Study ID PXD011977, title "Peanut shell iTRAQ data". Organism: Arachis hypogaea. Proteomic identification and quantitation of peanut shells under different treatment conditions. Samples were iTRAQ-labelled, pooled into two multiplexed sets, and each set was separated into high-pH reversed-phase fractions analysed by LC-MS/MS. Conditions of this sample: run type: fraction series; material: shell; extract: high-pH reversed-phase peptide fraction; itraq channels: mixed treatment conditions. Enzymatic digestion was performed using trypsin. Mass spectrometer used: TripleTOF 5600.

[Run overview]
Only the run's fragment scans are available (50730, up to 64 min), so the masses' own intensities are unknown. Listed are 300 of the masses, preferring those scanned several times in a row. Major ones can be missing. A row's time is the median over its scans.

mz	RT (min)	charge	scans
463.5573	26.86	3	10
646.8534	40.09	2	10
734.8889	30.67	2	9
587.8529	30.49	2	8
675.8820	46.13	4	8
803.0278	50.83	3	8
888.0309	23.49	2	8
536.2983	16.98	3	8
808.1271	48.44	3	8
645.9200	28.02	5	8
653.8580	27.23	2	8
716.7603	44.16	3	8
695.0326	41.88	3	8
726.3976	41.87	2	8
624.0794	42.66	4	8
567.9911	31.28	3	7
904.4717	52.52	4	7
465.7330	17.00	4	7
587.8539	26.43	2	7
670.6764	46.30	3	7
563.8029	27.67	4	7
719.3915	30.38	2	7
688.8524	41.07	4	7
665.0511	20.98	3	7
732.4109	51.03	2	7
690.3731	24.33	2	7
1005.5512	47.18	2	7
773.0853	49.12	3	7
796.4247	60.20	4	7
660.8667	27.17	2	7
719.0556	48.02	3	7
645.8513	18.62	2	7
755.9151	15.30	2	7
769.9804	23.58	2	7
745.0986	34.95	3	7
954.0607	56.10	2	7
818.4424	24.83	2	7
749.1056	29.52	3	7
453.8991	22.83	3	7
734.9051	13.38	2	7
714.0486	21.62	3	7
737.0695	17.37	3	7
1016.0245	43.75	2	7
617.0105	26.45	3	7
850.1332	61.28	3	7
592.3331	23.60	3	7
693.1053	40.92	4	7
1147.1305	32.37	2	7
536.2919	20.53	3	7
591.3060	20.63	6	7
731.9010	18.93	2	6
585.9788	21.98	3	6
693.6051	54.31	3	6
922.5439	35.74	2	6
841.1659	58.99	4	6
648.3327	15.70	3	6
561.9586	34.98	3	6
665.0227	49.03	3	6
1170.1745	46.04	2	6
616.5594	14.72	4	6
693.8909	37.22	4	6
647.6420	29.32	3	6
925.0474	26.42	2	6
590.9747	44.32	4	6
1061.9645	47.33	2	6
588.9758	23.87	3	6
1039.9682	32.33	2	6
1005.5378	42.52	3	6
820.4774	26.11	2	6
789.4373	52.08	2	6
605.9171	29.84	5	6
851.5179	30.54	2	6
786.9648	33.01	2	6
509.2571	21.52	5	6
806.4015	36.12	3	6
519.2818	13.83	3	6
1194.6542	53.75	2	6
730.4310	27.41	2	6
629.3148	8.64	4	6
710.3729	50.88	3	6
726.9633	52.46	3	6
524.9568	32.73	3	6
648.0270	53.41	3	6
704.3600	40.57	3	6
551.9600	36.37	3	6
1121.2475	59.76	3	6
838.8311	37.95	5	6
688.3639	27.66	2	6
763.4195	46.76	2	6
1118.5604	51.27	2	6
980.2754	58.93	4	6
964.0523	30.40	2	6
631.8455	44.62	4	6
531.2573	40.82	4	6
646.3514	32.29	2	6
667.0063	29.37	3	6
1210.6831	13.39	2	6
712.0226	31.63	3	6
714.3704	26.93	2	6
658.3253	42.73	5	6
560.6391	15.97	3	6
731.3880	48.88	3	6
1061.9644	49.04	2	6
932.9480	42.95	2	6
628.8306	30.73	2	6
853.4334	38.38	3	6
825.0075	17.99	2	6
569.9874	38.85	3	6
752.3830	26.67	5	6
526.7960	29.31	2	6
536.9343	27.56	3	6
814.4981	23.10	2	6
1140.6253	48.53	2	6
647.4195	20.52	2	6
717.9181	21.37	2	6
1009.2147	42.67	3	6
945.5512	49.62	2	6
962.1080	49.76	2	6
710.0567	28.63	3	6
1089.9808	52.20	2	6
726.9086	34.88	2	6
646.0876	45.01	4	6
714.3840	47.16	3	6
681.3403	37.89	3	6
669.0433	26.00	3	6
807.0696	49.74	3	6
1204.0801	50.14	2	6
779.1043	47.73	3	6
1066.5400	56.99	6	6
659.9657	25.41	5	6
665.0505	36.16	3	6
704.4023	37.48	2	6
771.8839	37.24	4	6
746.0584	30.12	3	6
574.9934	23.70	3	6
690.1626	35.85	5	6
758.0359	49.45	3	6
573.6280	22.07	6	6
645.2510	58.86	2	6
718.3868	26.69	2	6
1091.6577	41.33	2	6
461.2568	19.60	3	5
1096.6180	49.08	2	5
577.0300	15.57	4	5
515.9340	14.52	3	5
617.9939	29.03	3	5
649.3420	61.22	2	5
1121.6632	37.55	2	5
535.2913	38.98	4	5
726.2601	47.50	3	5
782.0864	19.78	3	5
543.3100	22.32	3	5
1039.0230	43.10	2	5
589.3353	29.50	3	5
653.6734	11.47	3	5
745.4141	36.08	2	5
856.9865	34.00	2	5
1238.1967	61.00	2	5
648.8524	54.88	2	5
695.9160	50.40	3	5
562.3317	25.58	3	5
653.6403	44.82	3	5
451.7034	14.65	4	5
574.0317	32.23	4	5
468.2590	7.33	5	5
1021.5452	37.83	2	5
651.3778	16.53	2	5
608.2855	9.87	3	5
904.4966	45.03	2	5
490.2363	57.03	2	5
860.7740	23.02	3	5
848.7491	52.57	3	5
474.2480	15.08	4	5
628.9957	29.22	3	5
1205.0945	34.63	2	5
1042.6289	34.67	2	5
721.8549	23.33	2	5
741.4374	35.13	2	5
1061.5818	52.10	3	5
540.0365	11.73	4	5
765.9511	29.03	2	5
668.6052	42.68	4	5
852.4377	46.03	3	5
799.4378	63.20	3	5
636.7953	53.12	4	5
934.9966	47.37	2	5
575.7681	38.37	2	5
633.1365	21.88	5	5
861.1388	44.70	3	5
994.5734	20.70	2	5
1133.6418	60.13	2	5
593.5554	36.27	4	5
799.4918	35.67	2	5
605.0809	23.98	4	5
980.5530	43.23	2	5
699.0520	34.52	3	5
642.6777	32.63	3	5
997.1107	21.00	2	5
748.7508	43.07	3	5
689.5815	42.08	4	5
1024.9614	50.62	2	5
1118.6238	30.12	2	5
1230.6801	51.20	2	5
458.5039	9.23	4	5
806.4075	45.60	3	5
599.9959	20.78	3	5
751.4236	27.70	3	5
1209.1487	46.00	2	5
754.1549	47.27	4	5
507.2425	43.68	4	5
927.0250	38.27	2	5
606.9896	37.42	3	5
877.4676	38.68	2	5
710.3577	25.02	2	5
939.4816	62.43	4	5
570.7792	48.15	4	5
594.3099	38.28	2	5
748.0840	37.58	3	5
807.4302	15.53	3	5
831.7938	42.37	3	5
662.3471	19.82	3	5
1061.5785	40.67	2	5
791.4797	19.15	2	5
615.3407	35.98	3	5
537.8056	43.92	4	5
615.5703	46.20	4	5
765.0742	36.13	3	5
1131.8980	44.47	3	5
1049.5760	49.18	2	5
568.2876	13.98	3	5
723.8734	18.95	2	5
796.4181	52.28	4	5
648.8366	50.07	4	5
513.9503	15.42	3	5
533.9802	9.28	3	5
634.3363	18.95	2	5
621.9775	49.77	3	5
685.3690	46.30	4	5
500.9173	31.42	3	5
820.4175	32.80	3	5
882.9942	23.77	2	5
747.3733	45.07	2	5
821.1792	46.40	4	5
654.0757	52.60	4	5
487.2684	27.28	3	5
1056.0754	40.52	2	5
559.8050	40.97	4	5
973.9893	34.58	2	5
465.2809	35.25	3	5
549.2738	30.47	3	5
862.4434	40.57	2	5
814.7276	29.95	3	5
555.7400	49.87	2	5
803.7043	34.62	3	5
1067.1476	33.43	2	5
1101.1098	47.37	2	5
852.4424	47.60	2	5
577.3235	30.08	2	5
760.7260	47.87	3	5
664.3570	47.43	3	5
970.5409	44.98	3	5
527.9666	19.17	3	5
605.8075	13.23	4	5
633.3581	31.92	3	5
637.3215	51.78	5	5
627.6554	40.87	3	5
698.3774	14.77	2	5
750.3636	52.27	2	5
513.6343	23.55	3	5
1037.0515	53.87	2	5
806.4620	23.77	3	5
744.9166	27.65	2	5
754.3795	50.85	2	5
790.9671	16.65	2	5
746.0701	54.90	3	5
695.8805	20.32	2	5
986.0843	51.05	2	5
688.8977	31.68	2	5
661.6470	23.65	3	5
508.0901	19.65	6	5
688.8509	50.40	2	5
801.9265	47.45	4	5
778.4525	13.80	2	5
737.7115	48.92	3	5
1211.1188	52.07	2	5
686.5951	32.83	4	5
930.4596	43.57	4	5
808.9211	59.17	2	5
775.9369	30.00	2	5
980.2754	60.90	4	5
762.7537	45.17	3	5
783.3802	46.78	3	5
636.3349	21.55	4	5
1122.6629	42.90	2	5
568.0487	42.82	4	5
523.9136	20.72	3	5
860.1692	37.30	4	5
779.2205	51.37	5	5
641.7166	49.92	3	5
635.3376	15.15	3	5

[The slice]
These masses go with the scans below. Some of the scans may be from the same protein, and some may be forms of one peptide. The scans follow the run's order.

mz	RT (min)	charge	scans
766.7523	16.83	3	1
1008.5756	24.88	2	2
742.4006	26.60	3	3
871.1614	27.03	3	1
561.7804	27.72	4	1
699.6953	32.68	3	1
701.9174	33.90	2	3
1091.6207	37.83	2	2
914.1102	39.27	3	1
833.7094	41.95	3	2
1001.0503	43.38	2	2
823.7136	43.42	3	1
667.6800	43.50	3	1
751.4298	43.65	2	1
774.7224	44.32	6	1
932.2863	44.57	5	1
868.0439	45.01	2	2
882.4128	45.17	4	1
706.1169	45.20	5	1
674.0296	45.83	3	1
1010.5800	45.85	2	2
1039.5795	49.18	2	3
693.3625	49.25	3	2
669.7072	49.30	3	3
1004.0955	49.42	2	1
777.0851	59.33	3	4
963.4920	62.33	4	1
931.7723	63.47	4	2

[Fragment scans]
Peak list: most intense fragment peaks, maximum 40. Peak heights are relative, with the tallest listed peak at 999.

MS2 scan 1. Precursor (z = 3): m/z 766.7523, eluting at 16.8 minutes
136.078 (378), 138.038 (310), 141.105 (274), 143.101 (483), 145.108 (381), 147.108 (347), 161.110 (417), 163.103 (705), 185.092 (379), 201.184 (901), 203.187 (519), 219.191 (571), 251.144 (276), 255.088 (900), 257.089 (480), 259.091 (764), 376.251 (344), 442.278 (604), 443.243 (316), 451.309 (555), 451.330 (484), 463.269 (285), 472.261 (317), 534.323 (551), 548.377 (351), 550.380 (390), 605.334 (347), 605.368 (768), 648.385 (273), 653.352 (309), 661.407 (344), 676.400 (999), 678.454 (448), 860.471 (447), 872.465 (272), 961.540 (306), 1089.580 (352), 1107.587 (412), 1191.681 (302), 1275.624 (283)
What each peak is:
376.251 → b1
534.323 → b3
550.380 → y2
605.368 → b4
661.407 → y3-17
676.400 → b5
678.454 → y3
860.471 → b7-18
961.540 → b8-18
1089.580 → b9-18
1107.587 → b9
1191.681 → y8
Best match: (+304.21)-ASAAATTTQVDEAVQVK(+304.21)
Probability: 90%
Lower-ranked matches: none in contention
Protein: DUF538 family protein (Ahy_B06g080924, A0A444YJF5)

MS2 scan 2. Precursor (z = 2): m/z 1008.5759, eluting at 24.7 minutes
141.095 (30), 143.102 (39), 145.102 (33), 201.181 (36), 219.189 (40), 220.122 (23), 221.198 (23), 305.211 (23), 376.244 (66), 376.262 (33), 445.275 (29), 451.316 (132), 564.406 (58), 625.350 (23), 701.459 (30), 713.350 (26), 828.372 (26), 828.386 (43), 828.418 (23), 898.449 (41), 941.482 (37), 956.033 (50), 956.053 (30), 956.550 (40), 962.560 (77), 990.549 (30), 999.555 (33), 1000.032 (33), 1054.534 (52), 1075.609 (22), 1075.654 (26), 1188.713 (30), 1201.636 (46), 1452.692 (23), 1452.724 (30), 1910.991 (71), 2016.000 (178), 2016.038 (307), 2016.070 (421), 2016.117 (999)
What each peak is:
305.211 → intact tag
451.316 → y1
564.406 → y2
701.459 → y3
941.482 → b5
999.555 → parent-18^2+
1075.654 → y6
1452.724 → b9
2016.117 → parent
Best match: (+304.21)-MDFRSFNIHLK(+304.21)
Probability: 90%
Lower-ranked matches: none in contention
Protein: C2 domain-containing protein (DS421_19g652500, A0A6B9VAZ4)

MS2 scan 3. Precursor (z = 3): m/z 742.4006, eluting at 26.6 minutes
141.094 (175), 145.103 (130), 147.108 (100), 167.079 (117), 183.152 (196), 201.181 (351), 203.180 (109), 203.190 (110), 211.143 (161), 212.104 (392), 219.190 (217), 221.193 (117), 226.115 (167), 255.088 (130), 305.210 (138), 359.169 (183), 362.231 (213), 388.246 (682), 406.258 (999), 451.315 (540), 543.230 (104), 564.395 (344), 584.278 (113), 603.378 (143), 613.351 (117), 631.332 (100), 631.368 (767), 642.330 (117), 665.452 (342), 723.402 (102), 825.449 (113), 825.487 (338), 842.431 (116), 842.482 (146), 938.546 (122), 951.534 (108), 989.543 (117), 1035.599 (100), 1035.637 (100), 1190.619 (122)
What each peak is:
211.143 → int. PL
212.104 → int. PN
226.115 → int. PQ
305.210 → intact tag
359.169 → int. PNF
406.258 → b1
451.315 → y1
564.395 → y2
584.278 → int. PQPNF
603.378 → a3
613.351 → b3-18
631.368 → b3
665.452 → y3
825.449 → b5-17
825.487 → y4
842.482 → b5
938.546 → y5
989.543 → b6
1035.599 → y6
1190.619 → b8
Best match: (+304.21)-TPQPNFNSPLC(+57.02)TLK(+304.21)
Probability: 99%
Lower-ranked matches: none in contention
Protein: Protein SIEVE ELEMENT OCCLUSION B (Ahy_A09g043248, A0A445BHW9)

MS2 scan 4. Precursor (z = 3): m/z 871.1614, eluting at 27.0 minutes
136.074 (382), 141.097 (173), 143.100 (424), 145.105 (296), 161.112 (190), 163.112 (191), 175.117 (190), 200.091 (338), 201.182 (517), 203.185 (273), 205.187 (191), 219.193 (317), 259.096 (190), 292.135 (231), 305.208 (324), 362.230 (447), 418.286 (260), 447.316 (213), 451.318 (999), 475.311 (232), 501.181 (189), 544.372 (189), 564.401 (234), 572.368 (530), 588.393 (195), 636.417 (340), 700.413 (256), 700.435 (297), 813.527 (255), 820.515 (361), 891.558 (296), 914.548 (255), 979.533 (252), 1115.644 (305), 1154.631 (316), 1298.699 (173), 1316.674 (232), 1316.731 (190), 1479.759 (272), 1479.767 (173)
What each peak is:
136.074 → Y immonium
362.230 → b1
451.318 → y1
544.372 → a3
564.401 → y2
572.368 → b3
700.435 → b4
813.527 → b5
820.515 → y5
891.558 → y6
914.548 → b6
1115.644 → b8
1298.699 → b10-18
1316.731 → b10
1479.767 → b11
Best match: (+304.21)-GPIQLTSNSNYQLAGQAIK(+304.21)
Probability: 99%
Lower-ranked matches: none in contention
Protein: Chitinase (Class II) (chi2;2, Q42515)

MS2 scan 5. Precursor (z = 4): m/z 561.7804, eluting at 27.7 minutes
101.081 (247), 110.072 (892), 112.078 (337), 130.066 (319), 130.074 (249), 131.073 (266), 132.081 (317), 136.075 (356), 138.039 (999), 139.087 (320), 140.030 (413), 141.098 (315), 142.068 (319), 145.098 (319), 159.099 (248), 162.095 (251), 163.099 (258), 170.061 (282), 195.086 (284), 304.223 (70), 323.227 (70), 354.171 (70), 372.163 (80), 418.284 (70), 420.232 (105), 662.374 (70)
What each peak is: nothing assigned
Best match: no peptide assigned

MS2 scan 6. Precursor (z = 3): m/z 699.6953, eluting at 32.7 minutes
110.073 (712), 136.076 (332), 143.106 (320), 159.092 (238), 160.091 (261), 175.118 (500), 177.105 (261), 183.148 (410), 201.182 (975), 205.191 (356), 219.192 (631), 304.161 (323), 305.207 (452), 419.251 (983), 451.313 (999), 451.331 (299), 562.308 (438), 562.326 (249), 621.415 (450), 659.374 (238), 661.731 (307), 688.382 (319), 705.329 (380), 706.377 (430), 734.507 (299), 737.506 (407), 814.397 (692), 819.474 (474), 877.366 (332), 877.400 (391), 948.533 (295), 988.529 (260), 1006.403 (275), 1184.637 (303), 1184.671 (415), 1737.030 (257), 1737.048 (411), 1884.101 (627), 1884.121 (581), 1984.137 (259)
What each peak is:
110.073 → H immonium
175.118 → y1
304.161 → y2
562.308 → b3
659.374 → y5
814.397 → b5
988.529 → y8
1184.637 → y10
Best match: (+304.21)-AADHDVPVTLDEIIER
Probability: 90%
Lower-ranked matches: none in contention
Protein: Phosphoribosylaminoimidazole-succinocarboxamide synthase, chloroplastic (Ahy_B01g055939, A0A445AXK9)

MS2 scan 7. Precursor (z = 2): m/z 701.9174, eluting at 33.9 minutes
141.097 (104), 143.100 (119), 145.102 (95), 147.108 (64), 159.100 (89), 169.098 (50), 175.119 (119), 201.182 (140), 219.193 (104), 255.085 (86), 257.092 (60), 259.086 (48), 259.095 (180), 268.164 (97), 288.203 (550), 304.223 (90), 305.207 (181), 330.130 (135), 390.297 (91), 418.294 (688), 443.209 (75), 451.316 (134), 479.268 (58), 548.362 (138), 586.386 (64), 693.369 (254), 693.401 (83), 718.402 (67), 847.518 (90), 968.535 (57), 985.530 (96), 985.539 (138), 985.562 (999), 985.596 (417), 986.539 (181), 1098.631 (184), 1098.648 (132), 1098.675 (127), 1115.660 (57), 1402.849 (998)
What each peak is:
175.119 → y1
268.164 → int. PAV
288.203 → y2
390.297 → a1
418.294 → b1
586.386 → b3
718.402 → y6
968.535 → y9-17
985.562 → y9
1115.660 → b8
1402.849 → parent
Best match: (+304.21)-LPAVITTDLR
Probability: 98%
Lower-ranked matches: none in contention
Protein: Electron transfer flavoprotein alpha/beta-subunit N-terminal domain-containing protein (Ahy_B09g098079, A0A444XQN2)

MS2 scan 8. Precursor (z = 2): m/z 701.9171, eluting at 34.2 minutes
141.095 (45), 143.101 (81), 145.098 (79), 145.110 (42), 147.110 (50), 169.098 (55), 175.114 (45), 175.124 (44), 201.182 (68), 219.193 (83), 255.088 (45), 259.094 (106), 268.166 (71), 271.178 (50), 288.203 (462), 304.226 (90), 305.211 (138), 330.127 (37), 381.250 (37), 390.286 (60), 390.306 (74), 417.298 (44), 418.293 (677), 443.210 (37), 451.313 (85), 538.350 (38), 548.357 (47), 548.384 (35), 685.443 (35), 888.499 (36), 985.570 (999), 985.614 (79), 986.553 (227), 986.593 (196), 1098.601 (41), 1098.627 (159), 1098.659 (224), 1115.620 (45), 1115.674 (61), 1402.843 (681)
Same precursor as scan 7 and at about the same time. The peaks in common include that scan's b1, b8, y2 and y9.
What each peak is:
169.098 → int. PA
268.166 → int. PAV
271.178 → y2-17
288.203 → y2
305.211 → intact tag
381.250 → int. PAVI
390.306 → a1
418.293 → b1
685.443 → b4
888.499 → y8
985.570 → y9
1115.674 → b8
1402.843 → parent
Best match: (+304.21)-LPAVITTDLR
Probability: 90%
Lower-ranked matches: none in contention
Protein: Electron transfer flavoprotein alpha/beta-subunit N-terminal domain-containing protein (Ahy_B09g098079, A0A444XQN2)

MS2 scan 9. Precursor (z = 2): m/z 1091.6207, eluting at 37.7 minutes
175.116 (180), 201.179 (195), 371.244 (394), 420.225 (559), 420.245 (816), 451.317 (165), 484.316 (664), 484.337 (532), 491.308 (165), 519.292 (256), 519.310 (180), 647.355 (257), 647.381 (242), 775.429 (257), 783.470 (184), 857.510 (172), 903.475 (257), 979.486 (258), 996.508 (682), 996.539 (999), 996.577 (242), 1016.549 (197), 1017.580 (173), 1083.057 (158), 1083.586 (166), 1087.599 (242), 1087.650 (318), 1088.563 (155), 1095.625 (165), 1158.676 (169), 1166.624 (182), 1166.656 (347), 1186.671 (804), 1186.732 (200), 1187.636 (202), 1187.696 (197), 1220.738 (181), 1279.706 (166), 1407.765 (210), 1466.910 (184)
What each peak is:
175.116 → y1
371.244 → y3
420.245 → b1
484.316 → y4
491.308 → a2
519.310 → b2
647.355 → b3
775.429 → b4
903.475 → b5
979.486 → y8-17
996.539 → y8
1016.549 → b6
1087.599 → b7
1158.676 → a8
1166.624 → y10
1186.671 → b8
1279.706 → y11
1407.765 → y12
Best match: (+304.21)-DVQQQLAVPNWDLPVR
Probability: 99%
Lower-ranked matches: none in contention
Protein: Acetolactate synthase (Ahy_A08g041222, A0A445C208)

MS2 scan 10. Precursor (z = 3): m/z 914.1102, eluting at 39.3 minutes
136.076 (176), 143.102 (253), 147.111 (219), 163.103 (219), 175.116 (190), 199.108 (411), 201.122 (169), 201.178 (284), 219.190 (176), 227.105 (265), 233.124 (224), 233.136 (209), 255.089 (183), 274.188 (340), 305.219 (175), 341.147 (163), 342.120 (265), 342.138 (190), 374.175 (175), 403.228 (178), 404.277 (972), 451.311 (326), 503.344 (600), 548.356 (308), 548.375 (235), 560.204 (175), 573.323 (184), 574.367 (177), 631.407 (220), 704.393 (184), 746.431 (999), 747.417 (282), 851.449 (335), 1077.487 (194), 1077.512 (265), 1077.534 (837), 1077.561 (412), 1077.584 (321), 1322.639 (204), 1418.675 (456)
What each peak is:
136.076 → Y immonium
175.116 → y1
274.188 → y2
341.147 → int. AGDP
403.228 → y3
404.277 → b1
503.344 → b2
573.323 → y5
631.407 → b4
746.431 → b5
851.449 → y7
1077.534 → y9
1322.639 → b10
1418.675 → y12
Best match: (+304.21)-VVAGDPYNSDPEDPEFMGIEVR
Probability: 70%
Lower-ranked matches: (+304.21)-VVAGDPYNSDPQDPEFMGIEVR via the M+1 peak (prob. 15%)
Different peptides fit this precursor.
Protein: Mg-protoporphyrin IX chelatase (Ahy_A03g011472, A0A445DQT9) (or a close relative), if the peptide is right

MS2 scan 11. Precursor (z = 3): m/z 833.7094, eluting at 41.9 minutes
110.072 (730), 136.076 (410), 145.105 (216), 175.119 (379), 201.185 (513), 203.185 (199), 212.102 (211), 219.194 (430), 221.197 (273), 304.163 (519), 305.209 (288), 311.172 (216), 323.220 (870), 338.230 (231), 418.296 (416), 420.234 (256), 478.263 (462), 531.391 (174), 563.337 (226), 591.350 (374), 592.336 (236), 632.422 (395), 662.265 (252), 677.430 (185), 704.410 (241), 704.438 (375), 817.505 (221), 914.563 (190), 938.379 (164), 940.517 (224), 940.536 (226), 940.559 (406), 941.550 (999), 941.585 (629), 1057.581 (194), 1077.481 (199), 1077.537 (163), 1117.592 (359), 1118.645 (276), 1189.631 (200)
What each peak is:
136.076 → Y immonium
175.119 → y1
420.234 → b1
1077.481 → y8
Best match: (+304.21)-DGDDGTEEVTVYDYFVNTR
Probability: 60%
Lower-ranked matches: (+304.21)-ESYTRSTSHGSM(+15.99)RGSGC(+57.02)YR (prob. 15%); another sequence or form (prob. 25%)
Different peptides fit this precursor.
Protein: a variant or close relative of Protein argonaute (Ahy_A04g021608, A0A445DKV8), if the peptide is right

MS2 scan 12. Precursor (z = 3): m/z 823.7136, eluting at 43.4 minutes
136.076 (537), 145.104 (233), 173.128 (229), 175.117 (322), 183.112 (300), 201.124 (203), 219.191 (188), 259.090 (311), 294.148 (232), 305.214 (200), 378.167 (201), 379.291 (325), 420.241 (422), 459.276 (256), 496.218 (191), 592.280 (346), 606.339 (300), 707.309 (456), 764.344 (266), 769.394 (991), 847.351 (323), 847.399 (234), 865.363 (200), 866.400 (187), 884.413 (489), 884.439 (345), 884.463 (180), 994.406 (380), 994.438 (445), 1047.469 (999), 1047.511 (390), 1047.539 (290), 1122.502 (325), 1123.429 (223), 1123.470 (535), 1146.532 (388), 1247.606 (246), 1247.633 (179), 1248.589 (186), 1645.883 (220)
What each peak is:
136.076 → Y immonium
173.128 → int. VT-28
175.117 → y1
183.112 → int. VT-18
201.124 → int. VT
305.214 → intact tag
378.167 → int. VYD
420.241 → b1
459.276 → y4
592.280 → b3
606.339 → y5
707.309 → b4
764.344 → b5
769.394 → y6
866.400 → y7-18
884.413 → y7
994.438 → b7
1047.469 → y8
1123.470 → b8
1247.606 → y10
Best match: (+304.21)-DGDDGTEEVTVYDYFVNAR
Probability: 99%
Lower-ranked matches: none in contention
Protein: Protein argonaute (Ahy_A04g021608, A0A445DKV8)

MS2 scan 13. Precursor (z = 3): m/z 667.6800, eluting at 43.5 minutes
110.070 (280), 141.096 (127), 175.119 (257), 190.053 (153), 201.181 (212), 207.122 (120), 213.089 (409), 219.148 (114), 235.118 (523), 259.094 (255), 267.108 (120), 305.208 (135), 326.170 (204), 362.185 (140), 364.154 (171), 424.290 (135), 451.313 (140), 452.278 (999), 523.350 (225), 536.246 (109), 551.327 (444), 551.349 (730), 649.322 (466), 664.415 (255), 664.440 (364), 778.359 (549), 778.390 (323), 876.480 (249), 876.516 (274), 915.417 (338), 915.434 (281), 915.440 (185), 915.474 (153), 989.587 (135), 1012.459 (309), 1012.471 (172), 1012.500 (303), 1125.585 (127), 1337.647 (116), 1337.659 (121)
What each peak is:
110.070 → H immonium
175.119 → y1
207.122 → int. PH-28
213.089 → int. PD
235.118 → int. PH
267.108 → int. HE
326.170 → int. LPD
424.290 → a1
452.278 → b1
523.350 → a2
536.246 → y4
551.349 → b2
649.322 → y5
664.440 → b3
778.390 → y6
876.516 → b5
915.434 → y7
989.587 → b6
1012.500 → y8
1125.585 → y9
1337.647 → y11
Best match: (+304.21)-FVLPDLPHELEMTR
Probability: 99%
Lower-ranked matches: none in contention
Protein: Glycosyltransferase (Ahy_B05g079613, A0A444ZAI1)

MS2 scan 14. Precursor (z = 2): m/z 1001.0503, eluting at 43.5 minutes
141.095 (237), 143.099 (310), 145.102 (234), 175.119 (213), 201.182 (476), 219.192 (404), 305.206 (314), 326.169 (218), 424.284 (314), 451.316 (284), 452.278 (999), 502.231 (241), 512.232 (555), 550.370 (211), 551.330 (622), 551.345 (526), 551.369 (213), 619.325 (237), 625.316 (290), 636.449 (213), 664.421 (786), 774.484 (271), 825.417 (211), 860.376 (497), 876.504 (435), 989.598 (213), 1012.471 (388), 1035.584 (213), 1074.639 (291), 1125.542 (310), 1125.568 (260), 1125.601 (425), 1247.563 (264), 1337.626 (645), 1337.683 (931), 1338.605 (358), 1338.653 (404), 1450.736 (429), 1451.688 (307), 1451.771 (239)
Same neutral mass as scan 13, in a different charge state and at about the same time. Recurring here: that scan's b1, b2, b5, b6, y1, y9 and y11.
What each peak is:
175.119 → y1
326.169 → int. LPD
424.284 → a1
452.278 → b1
551.345 → b2
636.449 → a3
664.421 → b3
876.504 → b5
989.598 → b6
1012.471 → y8
1125.568 → y9
1337.626 → y11
1450.736 → y12
Best match: (+304.21)-FVLPDLPHELEMTR
Probability: 90%
Lower-ranked matches: none in contention
Protein: Glycosyltransferase (Ahy_B05g079613, A0A444ZAI1)

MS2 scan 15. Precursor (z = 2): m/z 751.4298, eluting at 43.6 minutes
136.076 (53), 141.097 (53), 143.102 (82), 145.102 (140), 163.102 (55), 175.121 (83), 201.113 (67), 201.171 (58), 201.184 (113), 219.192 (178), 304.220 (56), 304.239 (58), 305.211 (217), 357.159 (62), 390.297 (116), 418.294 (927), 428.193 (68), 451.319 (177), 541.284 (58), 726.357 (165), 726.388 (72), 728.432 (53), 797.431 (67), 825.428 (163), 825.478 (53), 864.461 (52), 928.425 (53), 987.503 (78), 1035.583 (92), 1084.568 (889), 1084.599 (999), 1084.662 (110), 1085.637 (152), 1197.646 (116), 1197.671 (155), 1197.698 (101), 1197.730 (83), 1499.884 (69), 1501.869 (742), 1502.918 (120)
What each peak is:
175.121 → y1
305.211 → intact tag
357.159 → int. PMQ
390.297 → a1
418.294 → b1
428.193 → int. PMQA
541.284 → int. PMQAI
728.432 → y7
1084.599 → y10
1197.671 → b9-17
Best match: (+304.21)-IPMQAIANALR
Probability: 90%
Lower-ranked matches: none in contention
Protein: Protein argonaute (Ahy_A04g021608, A0A445DKV8)

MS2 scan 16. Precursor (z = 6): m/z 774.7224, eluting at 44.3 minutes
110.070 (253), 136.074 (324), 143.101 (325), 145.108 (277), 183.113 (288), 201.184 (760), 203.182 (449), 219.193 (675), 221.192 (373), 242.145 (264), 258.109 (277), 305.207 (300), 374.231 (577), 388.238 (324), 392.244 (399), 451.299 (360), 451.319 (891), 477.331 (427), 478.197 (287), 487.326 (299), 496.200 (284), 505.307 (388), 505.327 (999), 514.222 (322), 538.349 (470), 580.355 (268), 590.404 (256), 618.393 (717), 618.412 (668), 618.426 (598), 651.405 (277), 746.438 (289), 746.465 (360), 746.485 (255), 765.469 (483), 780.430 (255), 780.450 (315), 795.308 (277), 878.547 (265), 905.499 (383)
What each peak is:
110.070 → H immonium
136.074 → Y immonium
392.244 → b1
451.319 → y1
477.331 → a2
505.327 → b2
618.412 → b3
746.465 → b4
905.499 → y5
Best match: (+304.21)-SLLQIGGGENEHNPLTMSDEQILEQIYSTHVHTDTK(+304.21)
Probability: 60%
Lower-ranked matches: another sequence or form (prob. 40%)
Protein: a variant or close relative of Protein SIEVE ELEMENT OCCLUSION B (Ahy_A09g043248, A0A445BHW9), if the peptide is right

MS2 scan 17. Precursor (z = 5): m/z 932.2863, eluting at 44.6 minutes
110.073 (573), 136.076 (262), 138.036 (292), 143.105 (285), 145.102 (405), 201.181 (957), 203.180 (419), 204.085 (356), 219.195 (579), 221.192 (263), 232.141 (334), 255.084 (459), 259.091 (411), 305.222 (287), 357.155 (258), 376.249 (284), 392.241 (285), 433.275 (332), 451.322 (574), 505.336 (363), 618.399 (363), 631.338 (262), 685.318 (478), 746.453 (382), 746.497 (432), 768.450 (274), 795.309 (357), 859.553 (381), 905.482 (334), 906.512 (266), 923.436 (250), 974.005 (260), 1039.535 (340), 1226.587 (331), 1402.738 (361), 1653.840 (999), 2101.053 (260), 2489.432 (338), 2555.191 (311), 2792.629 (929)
What each peak is:
110.073 → H immonium
136.076 → Y immonium
392.241 → b1
451.322 → y1
505.336 → b2
618.399 → b3
746.453 → b4
768.450 → y4
859.553 → b5
905.482 → y5
974.005 → b16-18^2+
1039.535 → b17-18^2+
1402.738 → b11
1653.840 → b13
2555.191 → b21
Best match: (+304.21)-SLLQIGGGENEHNPLTMSDEQILEQIYTTHVHTDTK(+304.21)
Probability: 90%
Lower-ranked matches: none in contention
Protein: Protein SIEVE ELEMENT OCCLUSION B (Ahy_A09g043248, A0A445BHW9)

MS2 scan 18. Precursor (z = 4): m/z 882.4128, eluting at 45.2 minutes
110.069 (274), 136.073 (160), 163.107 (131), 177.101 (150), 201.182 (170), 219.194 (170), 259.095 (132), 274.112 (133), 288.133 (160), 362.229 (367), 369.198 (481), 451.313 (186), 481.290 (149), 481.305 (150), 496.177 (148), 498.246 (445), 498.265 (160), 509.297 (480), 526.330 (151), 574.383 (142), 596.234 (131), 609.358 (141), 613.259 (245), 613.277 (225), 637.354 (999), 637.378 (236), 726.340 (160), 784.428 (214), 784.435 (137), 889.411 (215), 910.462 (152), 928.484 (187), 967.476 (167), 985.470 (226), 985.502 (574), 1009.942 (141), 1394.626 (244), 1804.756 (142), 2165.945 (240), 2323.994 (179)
What each peak is:
110.069 → H immonium
136.073 → Y immonium
362.229 → b1
369.198 → y3
481.305 → a2
496.177 → int. EHND
498.246 → y4
509.297 → b2
596.234 → y5-17
609.358 → a3
613.277 → y5
637.354 → b3
726.340 → y6
784.428 → b4
889.411 → y7
910.462 → b6-18
928.484 → b6
967.476 → b7-18
985.502 → b7
1009.942 → y17^2+
1804.756 → y15
2165.945 → y18
2323.994 → y20
Best match: (+304.21)-GFQFGSGFAGTFLTGSEHNDEFYIDEHGR
Probability: 99%
Lower-ranked matches: none in contention
Protein: Chorismate synthase (Ahy_B06g080762, A0A444YJ24)

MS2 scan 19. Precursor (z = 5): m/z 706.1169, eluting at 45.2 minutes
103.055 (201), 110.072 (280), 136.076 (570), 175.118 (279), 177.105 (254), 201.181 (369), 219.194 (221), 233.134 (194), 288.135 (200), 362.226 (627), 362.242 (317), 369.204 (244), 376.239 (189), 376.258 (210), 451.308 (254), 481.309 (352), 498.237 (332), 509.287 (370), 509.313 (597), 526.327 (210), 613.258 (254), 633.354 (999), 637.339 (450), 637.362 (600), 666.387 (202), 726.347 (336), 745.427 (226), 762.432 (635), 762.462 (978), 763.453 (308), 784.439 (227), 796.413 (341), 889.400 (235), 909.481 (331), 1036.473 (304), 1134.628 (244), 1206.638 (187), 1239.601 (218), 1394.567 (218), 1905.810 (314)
Same neutral mass as scan 18, in a different charge state and at about the same time. Recurring here: that scan's b1, b3, b4, y3, y4, y6 and y7.
What each peak is:
110.072 → H immonium
136.076 → Y immonium
175.118 → y1
362.226 → b1
369.204 → y3
481.309 → a2
498.237 → y4
613.258 → y5
637.362 → b3
726.347 → y6
784.439 → b4
889.400 → y7
1036.473 → y8
1394.567 → y11
1905.810 → y16
Best match: (+304.21)-GFQFGSGFAGTFLTGSEHNDEFYIDEHGR
Probability: 90%
Lower-ranked matches: none in contention
Protein: Chorismate synthase (Ahy_B06g080762, A0A444YJ24)

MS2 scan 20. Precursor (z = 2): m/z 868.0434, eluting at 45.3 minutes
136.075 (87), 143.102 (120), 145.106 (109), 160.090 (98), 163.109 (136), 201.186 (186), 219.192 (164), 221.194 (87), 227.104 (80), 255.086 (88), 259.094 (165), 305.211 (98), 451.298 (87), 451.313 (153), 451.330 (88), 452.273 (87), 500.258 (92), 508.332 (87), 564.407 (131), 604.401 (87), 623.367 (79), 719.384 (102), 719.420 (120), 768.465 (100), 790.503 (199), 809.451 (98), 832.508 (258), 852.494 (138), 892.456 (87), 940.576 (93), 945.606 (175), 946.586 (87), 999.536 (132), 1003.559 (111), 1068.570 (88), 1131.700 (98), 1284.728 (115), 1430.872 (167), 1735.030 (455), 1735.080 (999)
What each peak is:
451.313 → y1
564.407 → y2
604.401 → b3
719.420 → b4
790.503 → y4
832.508 → b5
945.606 → b6
1131.700 → y7
Best match: (+304.21)-SLVDLLPEIK(+304.21)
Probability: 99%
Lower-ranked matches: none in contention
Protein: Mg-protoporphyrin IX chelatase (Ahy_A03g011472, A0A445DQT9)

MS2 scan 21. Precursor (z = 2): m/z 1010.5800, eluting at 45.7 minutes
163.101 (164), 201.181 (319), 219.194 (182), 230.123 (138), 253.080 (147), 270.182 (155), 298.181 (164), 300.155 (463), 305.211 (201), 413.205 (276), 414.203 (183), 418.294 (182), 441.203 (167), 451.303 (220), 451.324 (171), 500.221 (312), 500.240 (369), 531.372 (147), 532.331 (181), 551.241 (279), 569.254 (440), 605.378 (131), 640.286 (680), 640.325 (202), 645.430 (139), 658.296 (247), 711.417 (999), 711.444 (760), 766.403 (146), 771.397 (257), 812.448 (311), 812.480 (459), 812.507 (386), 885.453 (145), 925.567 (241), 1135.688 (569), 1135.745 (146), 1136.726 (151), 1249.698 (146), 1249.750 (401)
What each peak is:
270.182 → a3
298.181 → b3
300.155 → int. ALD
413.205 → b4
451.324 → y1
500.240 → b5
569.254 → b6-18
640.286 → b7-18
658.296 → b7
711.444 → y3
771.397 → b8
812.480 → y4
925.567 → y5
1135.688 → y7
1249.750 → y8
Best match: (+42.01)-AALDSSAINPLLTPYK(+304.21)
Probability: 99%
Lower-ranked matches: none in contention
Protein: NADH:flavin oxidoreductase/NADH oxidase N-terminal domain-containing protein (Ahy_A05g024929, A0A445D778)

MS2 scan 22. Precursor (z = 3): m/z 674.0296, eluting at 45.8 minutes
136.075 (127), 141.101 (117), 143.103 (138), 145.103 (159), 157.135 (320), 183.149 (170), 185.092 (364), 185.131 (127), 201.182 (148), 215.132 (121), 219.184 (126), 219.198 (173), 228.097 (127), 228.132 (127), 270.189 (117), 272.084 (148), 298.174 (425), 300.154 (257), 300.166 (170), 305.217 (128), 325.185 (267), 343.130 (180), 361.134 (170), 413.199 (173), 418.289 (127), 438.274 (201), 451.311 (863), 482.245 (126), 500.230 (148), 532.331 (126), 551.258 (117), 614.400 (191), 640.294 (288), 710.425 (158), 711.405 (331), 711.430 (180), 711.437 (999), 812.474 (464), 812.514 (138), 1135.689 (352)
Same neutral mass as scan 21, at another charge and at about the same time. Shared peaks include scan 21's b3, b4, b5, y3, y4 and y7.
What each peak is:
136.075 → Y immonium
185.092 → b2
228.132 → int. IN
298.174 → b3
300.154 → int. ALD
325.185 → int. INP
361.134 → int. DSSA
413.199 → b4
451.311 → y1
500.230 → b5
640.294 → b7-18
711.437 → y3
812.474 → y4
1135.689 → y7
Best match: (+42.01)-AALDSSAINPLLTPYK(+304.21)
Probability: 99%
Lower-ranked matches: none in contention
Protein: NADH:flavin oxidoreductase/NADH oxidase N-terminal domain-containing protein (Ahy_A05g024929, A0A445D778)

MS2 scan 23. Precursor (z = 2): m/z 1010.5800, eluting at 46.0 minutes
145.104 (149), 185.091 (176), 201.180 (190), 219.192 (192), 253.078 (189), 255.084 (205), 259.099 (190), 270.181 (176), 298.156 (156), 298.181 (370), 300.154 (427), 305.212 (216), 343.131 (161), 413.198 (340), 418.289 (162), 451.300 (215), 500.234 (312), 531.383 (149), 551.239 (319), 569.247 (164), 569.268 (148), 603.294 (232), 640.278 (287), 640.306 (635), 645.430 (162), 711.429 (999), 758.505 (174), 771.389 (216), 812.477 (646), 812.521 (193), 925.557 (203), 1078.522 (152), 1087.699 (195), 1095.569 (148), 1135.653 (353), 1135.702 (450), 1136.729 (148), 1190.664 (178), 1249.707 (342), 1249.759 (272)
Same precursor as scan 21 and at about the same time. Shared peaks include scan 21's b4, b5, b8, y3, y4, y5, y7 and y8.
What each peak is:
185.091 → b2
270.181 → a3
298.181 → b3
300.154 → int. ALD
305.212 → intact tag
413.198 → b4
500.234 → b5
569.247 → b6-18
640.306 → b7-18
711.429 → y3
771.389 → b8
812.477 → y4
925.557 → y5
1078.522 → b11-17
1095.569 → b11
1135.702 → y7
1190.664 → b12-18
1249.759 → y8
Best match: (+42.01)-AALDSSAINPLLTPYK(+304.21)
Probability: 99%
Lower-ranked matches: none in contention
Protein: NADH:flavin oxidoreductase/NADH oxidase N-terminal domain-containing protein (Ahy_A05g024929, A0A445D778)

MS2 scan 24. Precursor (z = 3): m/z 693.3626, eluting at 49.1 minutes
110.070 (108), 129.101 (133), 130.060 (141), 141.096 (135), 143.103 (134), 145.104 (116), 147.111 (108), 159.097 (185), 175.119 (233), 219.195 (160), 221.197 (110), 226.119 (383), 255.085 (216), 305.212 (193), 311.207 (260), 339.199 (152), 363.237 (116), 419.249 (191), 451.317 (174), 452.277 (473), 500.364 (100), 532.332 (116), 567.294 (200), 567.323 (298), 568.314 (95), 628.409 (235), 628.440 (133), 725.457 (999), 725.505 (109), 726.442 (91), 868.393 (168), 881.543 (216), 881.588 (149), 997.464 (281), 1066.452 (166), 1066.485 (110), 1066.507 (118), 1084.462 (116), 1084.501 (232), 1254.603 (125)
What each peak is:
175.119 → y1
226.119 → int. PGA
305.212 → intact tag
363.237 → y7^2+
452.277 → b1
500.364 → y4
532.332 → y11-18^2+
628.409 → y6
725.457 → y7
881.543 → y9
997.464 → b5
1066.485 → b6-18
1084.501 → b6
1254.603 → b8
Best match: (+304.21)-FDWDESIGVPGAIIVR
Probability: 99%
Lower-ranked matches: none in contention
Protein: Lipoxygenase (Ahy_A09g042344, A0A445BFL9)

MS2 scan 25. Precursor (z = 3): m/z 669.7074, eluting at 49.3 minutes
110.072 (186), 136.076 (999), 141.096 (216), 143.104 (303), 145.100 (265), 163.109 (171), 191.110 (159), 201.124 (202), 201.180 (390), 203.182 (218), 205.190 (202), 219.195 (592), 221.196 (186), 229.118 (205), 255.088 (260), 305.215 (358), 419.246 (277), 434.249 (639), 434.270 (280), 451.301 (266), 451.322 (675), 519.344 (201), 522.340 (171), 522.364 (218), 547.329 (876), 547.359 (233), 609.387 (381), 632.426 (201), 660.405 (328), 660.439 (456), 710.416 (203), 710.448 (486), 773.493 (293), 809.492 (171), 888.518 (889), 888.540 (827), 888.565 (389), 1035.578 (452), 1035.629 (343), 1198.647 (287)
What each peak is:
136.076 → Y immonium
201.124 → int. VT
229.118 → int. LD
434.249 → b1
451.322 → y1
519.344 → a2
522.364 → y2
547.329 → b2
609.387 → y3
632.426 → a3
710.448 → y4
773.493 → b4
809.492 → y5
888.540 → b5
1035.578 → b6
1198.647 → b7
Best match: (+304.21)-ELLLDFYVTSAK(+304.21)
Probability: 99%
Lower-ranked matches: none in contention
Protein: Protein argonaute (Ahy_A04g021608, A0A445DKV8)

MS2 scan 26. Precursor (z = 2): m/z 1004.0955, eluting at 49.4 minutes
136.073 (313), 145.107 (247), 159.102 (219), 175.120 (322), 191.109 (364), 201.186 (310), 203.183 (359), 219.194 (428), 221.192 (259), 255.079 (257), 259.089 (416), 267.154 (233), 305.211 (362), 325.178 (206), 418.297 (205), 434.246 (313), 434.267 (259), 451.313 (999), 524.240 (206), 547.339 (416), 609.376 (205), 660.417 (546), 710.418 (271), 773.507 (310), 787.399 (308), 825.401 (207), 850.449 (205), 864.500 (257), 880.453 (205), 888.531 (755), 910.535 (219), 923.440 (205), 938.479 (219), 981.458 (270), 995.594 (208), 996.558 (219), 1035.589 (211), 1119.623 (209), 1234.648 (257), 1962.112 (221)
Same neutral mass as scan 25, at another charge and at about the same time. Recurring here: that scan's b1, b2, b4, b5, b6, y1 and y3.
What each peak is:
136.073 → Y immonium
305.211 → intact tag
434.246 → b1
451.313 → y1
547.339 → b2
609.376 → y3
660.417 → b3
710.418 → y4
773.507 → b4
888.531 → b5
1035.589 → b6
1119.623 → y7
1234.648 → y8
Best match: (+304.21)-ELLLDFYVTSAK(+304.21)
Probability: 99%
Lower-ranked matches: none in contention
Protein: Protein argonaute (Ahy_A04g021608, A0A445DKV8)

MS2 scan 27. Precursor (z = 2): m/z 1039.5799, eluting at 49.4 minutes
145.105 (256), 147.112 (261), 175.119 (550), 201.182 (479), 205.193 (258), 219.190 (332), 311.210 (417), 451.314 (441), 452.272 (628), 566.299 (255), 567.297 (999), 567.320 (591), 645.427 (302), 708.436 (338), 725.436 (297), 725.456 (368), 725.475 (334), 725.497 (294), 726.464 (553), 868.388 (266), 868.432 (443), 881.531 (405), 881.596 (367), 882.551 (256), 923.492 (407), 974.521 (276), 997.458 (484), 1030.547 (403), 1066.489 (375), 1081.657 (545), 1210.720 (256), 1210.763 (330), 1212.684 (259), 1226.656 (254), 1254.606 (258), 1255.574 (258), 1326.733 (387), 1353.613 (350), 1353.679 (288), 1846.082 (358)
Same neutral mass as scan 24, in a different charge state and at about the same time. The peaks in common include scan 24's b1, b5, b8 and y1.
What each peak is:
175.119 → y1
452.272 → b1
567.297 → b2
708.436 → y7-17
725.475 → y7
868.432 → b4
997.458 → b5
1030.547 → parent-18^2+
1066.489 → b6-18
1081.657 → y11
1210.720 → y12
1254.606 → b8
1353.679 → b9
Best match: (+304.21)-FDWDESIGVPGAIIVR
Probability: 90%
Lower-ranked matches: none in contention
Protein: Lipoxygenase (Ahy_A09g042344, A0A445BFL9)

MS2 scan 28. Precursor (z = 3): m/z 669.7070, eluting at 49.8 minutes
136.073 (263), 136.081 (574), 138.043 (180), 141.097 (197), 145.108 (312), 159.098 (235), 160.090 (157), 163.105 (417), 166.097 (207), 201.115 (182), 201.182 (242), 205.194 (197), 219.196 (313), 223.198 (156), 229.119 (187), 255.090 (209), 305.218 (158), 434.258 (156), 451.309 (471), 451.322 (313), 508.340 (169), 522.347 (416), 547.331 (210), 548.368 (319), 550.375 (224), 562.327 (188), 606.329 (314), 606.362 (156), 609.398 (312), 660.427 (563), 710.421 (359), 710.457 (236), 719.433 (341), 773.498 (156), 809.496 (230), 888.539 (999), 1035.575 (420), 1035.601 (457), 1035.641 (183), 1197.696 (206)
Same precursor as scan 25 and at about the same time. The peaks in common include scan 25's b1, b2, b4, b5, b6, y1, y3 and y5.
What each peak is:
434.258 → b1
451.322 → y1
522.347 → y2
547.331 → b2
609.398 → y3
660.427 → b3
773.498 → b4
809.496 → y5
888.539 → b5
1035.601 → b6
Best match: (+304.21)-ELLLDFYVTSAK(+304.21)
Probability: 99%
Lower-ranked matches: none in contention
Protein: Protein argonaute (Ahy_A04g021608, A0A445DKV8)

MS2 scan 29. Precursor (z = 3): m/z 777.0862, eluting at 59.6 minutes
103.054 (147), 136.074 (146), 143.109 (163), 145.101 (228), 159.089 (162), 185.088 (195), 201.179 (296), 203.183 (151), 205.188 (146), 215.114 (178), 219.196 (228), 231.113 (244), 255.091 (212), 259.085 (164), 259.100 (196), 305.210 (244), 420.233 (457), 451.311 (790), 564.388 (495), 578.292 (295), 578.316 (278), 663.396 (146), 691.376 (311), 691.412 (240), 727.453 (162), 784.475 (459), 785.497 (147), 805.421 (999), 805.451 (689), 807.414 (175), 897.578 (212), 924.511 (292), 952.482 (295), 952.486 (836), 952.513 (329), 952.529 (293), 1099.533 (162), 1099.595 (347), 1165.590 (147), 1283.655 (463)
What each peak is:
136.074 → Y immonium
305.210 → intact tag
420.233 → b1
451.311 → y1
564.388 → y2
578.292 → b3
691.376 → b4
727.453 → y3
784.475 → y4
805.421 → b5
952.486 → b6
1283.655 → b9-18
Best match: (+304.21)-DTGLNFFTTMLGYIK(+304.21)
Probability: 99%
Lower-ranked matches: none in contention
Protein: Peptidase metallopeptidase domain-containing protein (Ahy_A05g025475, A0A445D8S8)

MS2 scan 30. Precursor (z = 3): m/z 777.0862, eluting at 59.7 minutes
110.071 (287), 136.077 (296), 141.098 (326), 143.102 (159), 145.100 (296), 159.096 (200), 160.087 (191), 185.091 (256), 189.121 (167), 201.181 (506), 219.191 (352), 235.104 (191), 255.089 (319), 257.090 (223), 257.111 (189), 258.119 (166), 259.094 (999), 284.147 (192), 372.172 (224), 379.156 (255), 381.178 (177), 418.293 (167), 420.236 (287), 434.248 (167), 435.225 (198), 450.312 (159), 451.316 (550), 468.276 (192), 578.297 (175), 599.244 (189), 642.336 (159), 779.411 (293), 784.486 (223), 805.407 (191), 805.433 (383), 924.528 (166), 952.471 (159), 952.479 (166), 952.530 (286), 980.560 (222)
The same precursor as scan 29 and at about the same time. Recurring here: scan 29's b1, b5, y1 and y4.
What each peak is:
136.077 → Y immonium
420.236 → b1
451.316 → y1
784.486 → y4
805.433 → b5
Best match: (+304.21)-DTGLNFFTTMLGYIK(+304.21)
Probability: 90%
Lower-ranked matches: none in contention
Protein: Peptidase metallopeptidase domain-containing protein (Ahy_A05g025475, A0A445D8S8)

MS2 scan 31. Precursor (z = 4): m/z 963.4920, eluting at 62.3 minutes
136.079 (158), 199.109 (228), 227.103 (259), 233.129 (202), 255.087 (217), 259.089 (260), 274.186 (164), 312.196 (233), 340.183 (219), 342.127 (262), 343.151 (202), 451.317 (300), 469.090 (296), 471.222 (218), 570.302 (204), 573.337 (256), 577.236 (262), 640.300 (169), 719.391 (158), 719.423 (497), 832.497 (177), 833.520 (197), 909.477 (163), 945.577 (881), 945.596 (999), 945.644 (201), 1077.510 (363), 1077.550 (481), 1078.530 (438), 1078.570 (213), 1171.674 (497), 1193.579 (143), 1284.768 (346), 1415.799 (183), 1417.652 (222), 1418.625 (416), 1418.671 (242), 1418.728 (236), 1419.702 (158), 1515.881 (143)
What each peak is:
274.186 → y2
340.183 → int. LPE
342.127 → int. DPE
573.337 → y5
719.423 → b4
832.497 → b5
945.596 → b6
1077.550 → y9
1171.674 → b8
1284.768 → b9
1415.799 → b10
1418.671 → y12
Best match: (+304.21)-SLVDLLPEIMVVAGDPYNSDPEDPEFMGIEVR
Probability: 90%
Lower-ranked matches: none in contention
Protein: a variant or close relative of Mg-protoporphyrin IX chelatase (Ahy_A03g011472, A0A445DQT9)

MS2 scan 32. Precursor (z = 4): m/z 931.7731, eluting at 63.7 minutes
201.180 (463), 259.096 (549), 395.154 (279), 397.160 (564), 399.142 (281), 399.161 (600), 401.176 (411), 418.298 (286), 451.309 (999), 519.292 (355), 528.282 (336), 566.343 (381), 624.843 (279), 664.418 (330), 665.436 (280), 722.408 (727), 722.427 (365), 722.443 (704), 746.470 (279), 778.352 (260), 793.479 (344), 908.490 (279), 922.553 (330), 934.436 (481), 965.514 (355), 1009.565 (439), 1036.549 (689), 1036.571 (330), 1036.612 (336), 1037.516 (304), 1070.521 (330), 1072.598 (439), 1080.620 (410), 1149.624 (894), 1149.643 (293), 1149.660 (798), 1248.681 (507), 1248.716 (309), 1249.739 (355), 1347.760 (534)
What each peak is:
418.298 → b1
566.343 → y2
722.427 → y4
793.479 → b4
908.490 → b5
922.553 → y6
965.514 → b6
1009.565 → y7
1036.571 → b7
1080.620 → y8
1149.643 → b8
1248.716 → b9
1347.760 → b10
Best match: (+304.21)-LFVEN(+0.98)GALVVITDVNDELGLQVASSIGVDK(+304.21)
Probability: 90%
Lower-ranked matches: none in contention
Protein: Chorismate synthase (Ahy_B06g080762, A0A444YJ24)

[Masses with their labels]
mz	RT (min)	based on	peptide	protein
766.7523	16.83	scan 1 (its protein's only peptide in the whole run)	(+304.21)-ASAAATTTQVDEAVQVK(+304.21)	DUF538 family protein (A0A444YJF5) (rests on one peptide)
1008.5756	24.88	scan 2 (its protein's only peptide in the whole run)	(+304.21)-MDFRSFNIHLK(+304.21)	C2 domain-containing protein (A0A6B9VAZ4) (rests on one peptide)
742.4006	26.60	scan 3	(+304.21)-TPQPNFNSPLC(+57.02)TLK(+304.21)	Protein SIEVE ELEMENT OCCLUSION B (A0A445BHW9)
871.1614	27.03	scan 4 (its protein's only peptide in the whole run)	(+304.21)-GPIQLTSNSNYQLAGQAIK(+304.21)	chi2;2 (rests on one peptide)
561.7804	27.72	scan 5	not assigned	-
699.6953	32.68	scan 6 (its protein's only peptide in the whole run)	(+304.21)-AADHDVPVTLDEIIER	Phosphoribosylaminoimidazole-succinocarboxamide synthase, chloroplastic (A0A445AXK9) (rests on one peptide)
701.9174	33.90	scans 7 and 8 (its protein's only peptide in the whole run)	(+304.21)-LPAVITTDLR	Electron transfer flavoprotein alpha/beta-subunit N-terminal domain-containing protein (A0A444XQN2) (rests on one peptide)
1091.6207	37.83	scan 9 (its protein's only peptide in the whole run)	(+304.21)-DVQQQLAVPNWDLPVR	Acetolactate synthase (A0A445C208) (rests on one peptide)
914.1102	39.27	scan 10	(+304.21)-VVAGDPYNSDPEDPEFMGIEVR (uncertain)	Mg-protoporphyrin IX chelatase (A0A445DQT9) (or a close relative), if the peptide is right
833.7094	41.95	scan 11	(+304.21)-DGDDGTEEVTVYDYFVNTR (uncertain)	a variant or close relative of Protein argonaute (A0A445DKV8), if the peptide is right
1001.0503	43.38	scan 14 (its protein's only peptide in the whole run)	(+304.21)-FVLPDLPHELEMTR	Glycosyltransferase (A0A444ZAI1) (rests on one peptide)
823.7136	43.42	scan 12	(+304.21)-DGDDGTEEVTVYDYFVNAR	Protein argonaute (A0A445DKV8)
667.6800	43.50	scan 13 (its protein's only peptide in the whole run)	(+304.21)-FVLPDLPHELEMTR	Glycosyltransferase (A0A444ZAI1) (rests on one peptide)
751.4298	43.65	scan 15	(+304.21)-IPMQAIANALR	Protein argonaute (A0A445DKV8)
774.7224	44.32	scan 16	(+304.21)-SLLQIGGGENEHNPLTMSDEQILEQIYSTHVHTDTK(+304.21) (uncertain)	a variant or close relative of Protein SIEVE ELEMENT OCCLUSION B (A0A445BHW9), if the peptide is right
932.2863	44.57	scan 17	(+304.21)-SLLQIGGGENEHNPLTMSDEQILEQIYTTHVHTDTK(+304.21)	Protein SIEVE ELEMENT OCCLUSION B (A0A445BHW9)
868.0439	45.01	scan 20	(+304.21)-SLVDLLPEIK(+304.21)	Mg-protoporphyrin IX chelatase (A0A445DQT9)
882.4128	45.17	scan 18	(+304.21)-GFQFGSGFAGTFLTGSEHNDEFYIDEHGR	Chorismate synthase (A0A444YJ24)
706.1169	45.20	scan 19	(+304.21)-GFQFGSGFAGTFLTGSEHNDEFYIDEHGR	Chorismate synthase (A0A444YJ24)
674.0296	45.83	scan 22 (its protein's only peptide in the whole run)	(+42.01)-AALDSSAINPLLTPYK(+304.21)	NADH:flavin oxidoreductase/NADH oxidase N-terminal domain-containing protein (A0A445D778) (rests on one peptide)
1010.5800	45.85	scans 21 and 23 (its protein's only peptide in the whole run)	(+42.01)-AALDSSAINPLLTPYK(+304.21)	NADH:flavin oxidoreductase/NADH oxidase N-terminal domain-containing protein (A0A445D778) (rests on one peptide)
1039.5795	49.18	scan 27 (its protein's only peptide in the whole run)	(+304.21)-FDWDESIGVPGAIIVR	Lipoxygenase (A0A445BFL9) (rests on one peptide)
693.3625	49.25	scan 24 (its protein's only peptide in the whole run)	(+304.21)-FDWDESIGVPGAIIVR	Lipoxygenase (A0A445BFL9) (rests on one peptide)
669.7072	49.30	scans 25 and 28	(+304.21)-ELLLDFYVTSAK(+304.21)	Protein argonaute (A0A445DKV8)
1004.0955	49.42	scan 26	(+304.21)-ELLLDFYVTSAK(+304.21)	Protein argonaute (A0A445DKV8)
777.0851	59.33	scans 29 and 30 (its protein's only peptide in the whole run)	(+304.21)-DTGLNFFTTMLGYIK(+304.21)	Peptidase metallopeptidase domain-containing protein (A0A445D8S8) (rests on one peptide)
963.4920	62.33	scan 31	(+304.21)-SLVDLLPEIMVVAGDPYNSDPEDPEFMGIEVR	a variant or close relative of Mg-protoporphyrin IX chelatase (A0A445DQT9)
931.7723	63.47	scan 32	(+304.21)-LFVEN(+0.98)GALVVITDVNDELGLQVASSIGVDK(+304.21)	Chorismate synthase (A0A444YJ24)

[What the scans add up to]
- Scans 3 and 17: 2 peptides of Protein SIEVE ELEMENT OCCLUSION B (Ahy_A09g043248, A0A445BHW9). These scans cover residues 7-42 and 81-94 of its 671 residues. Scan 16 may belong here too.
- Scans 12, 15, 25, 26 and 28: 3 peptides of Protein argonaute (Ahy_A04g021608, A0A445DKV8). These scans cover residues 190-200, 345-363 and 722-733 of its 926 residues. Scan 11 may belong here too.
- Scans 18, 19 and 32: 2 peptides of Chorismate synthase (Ahy_B06g080762, A0A444YJ24). These scans cover residues 773-801 and 965-994 of its 1202 residues.
- Scans 20 and 31: 2 peptides of Mg-protoporphyrin IX chelatase (Ahy_A03g011472, A0A445DQT9) or of its close relatives. Scan 10 may belong here too.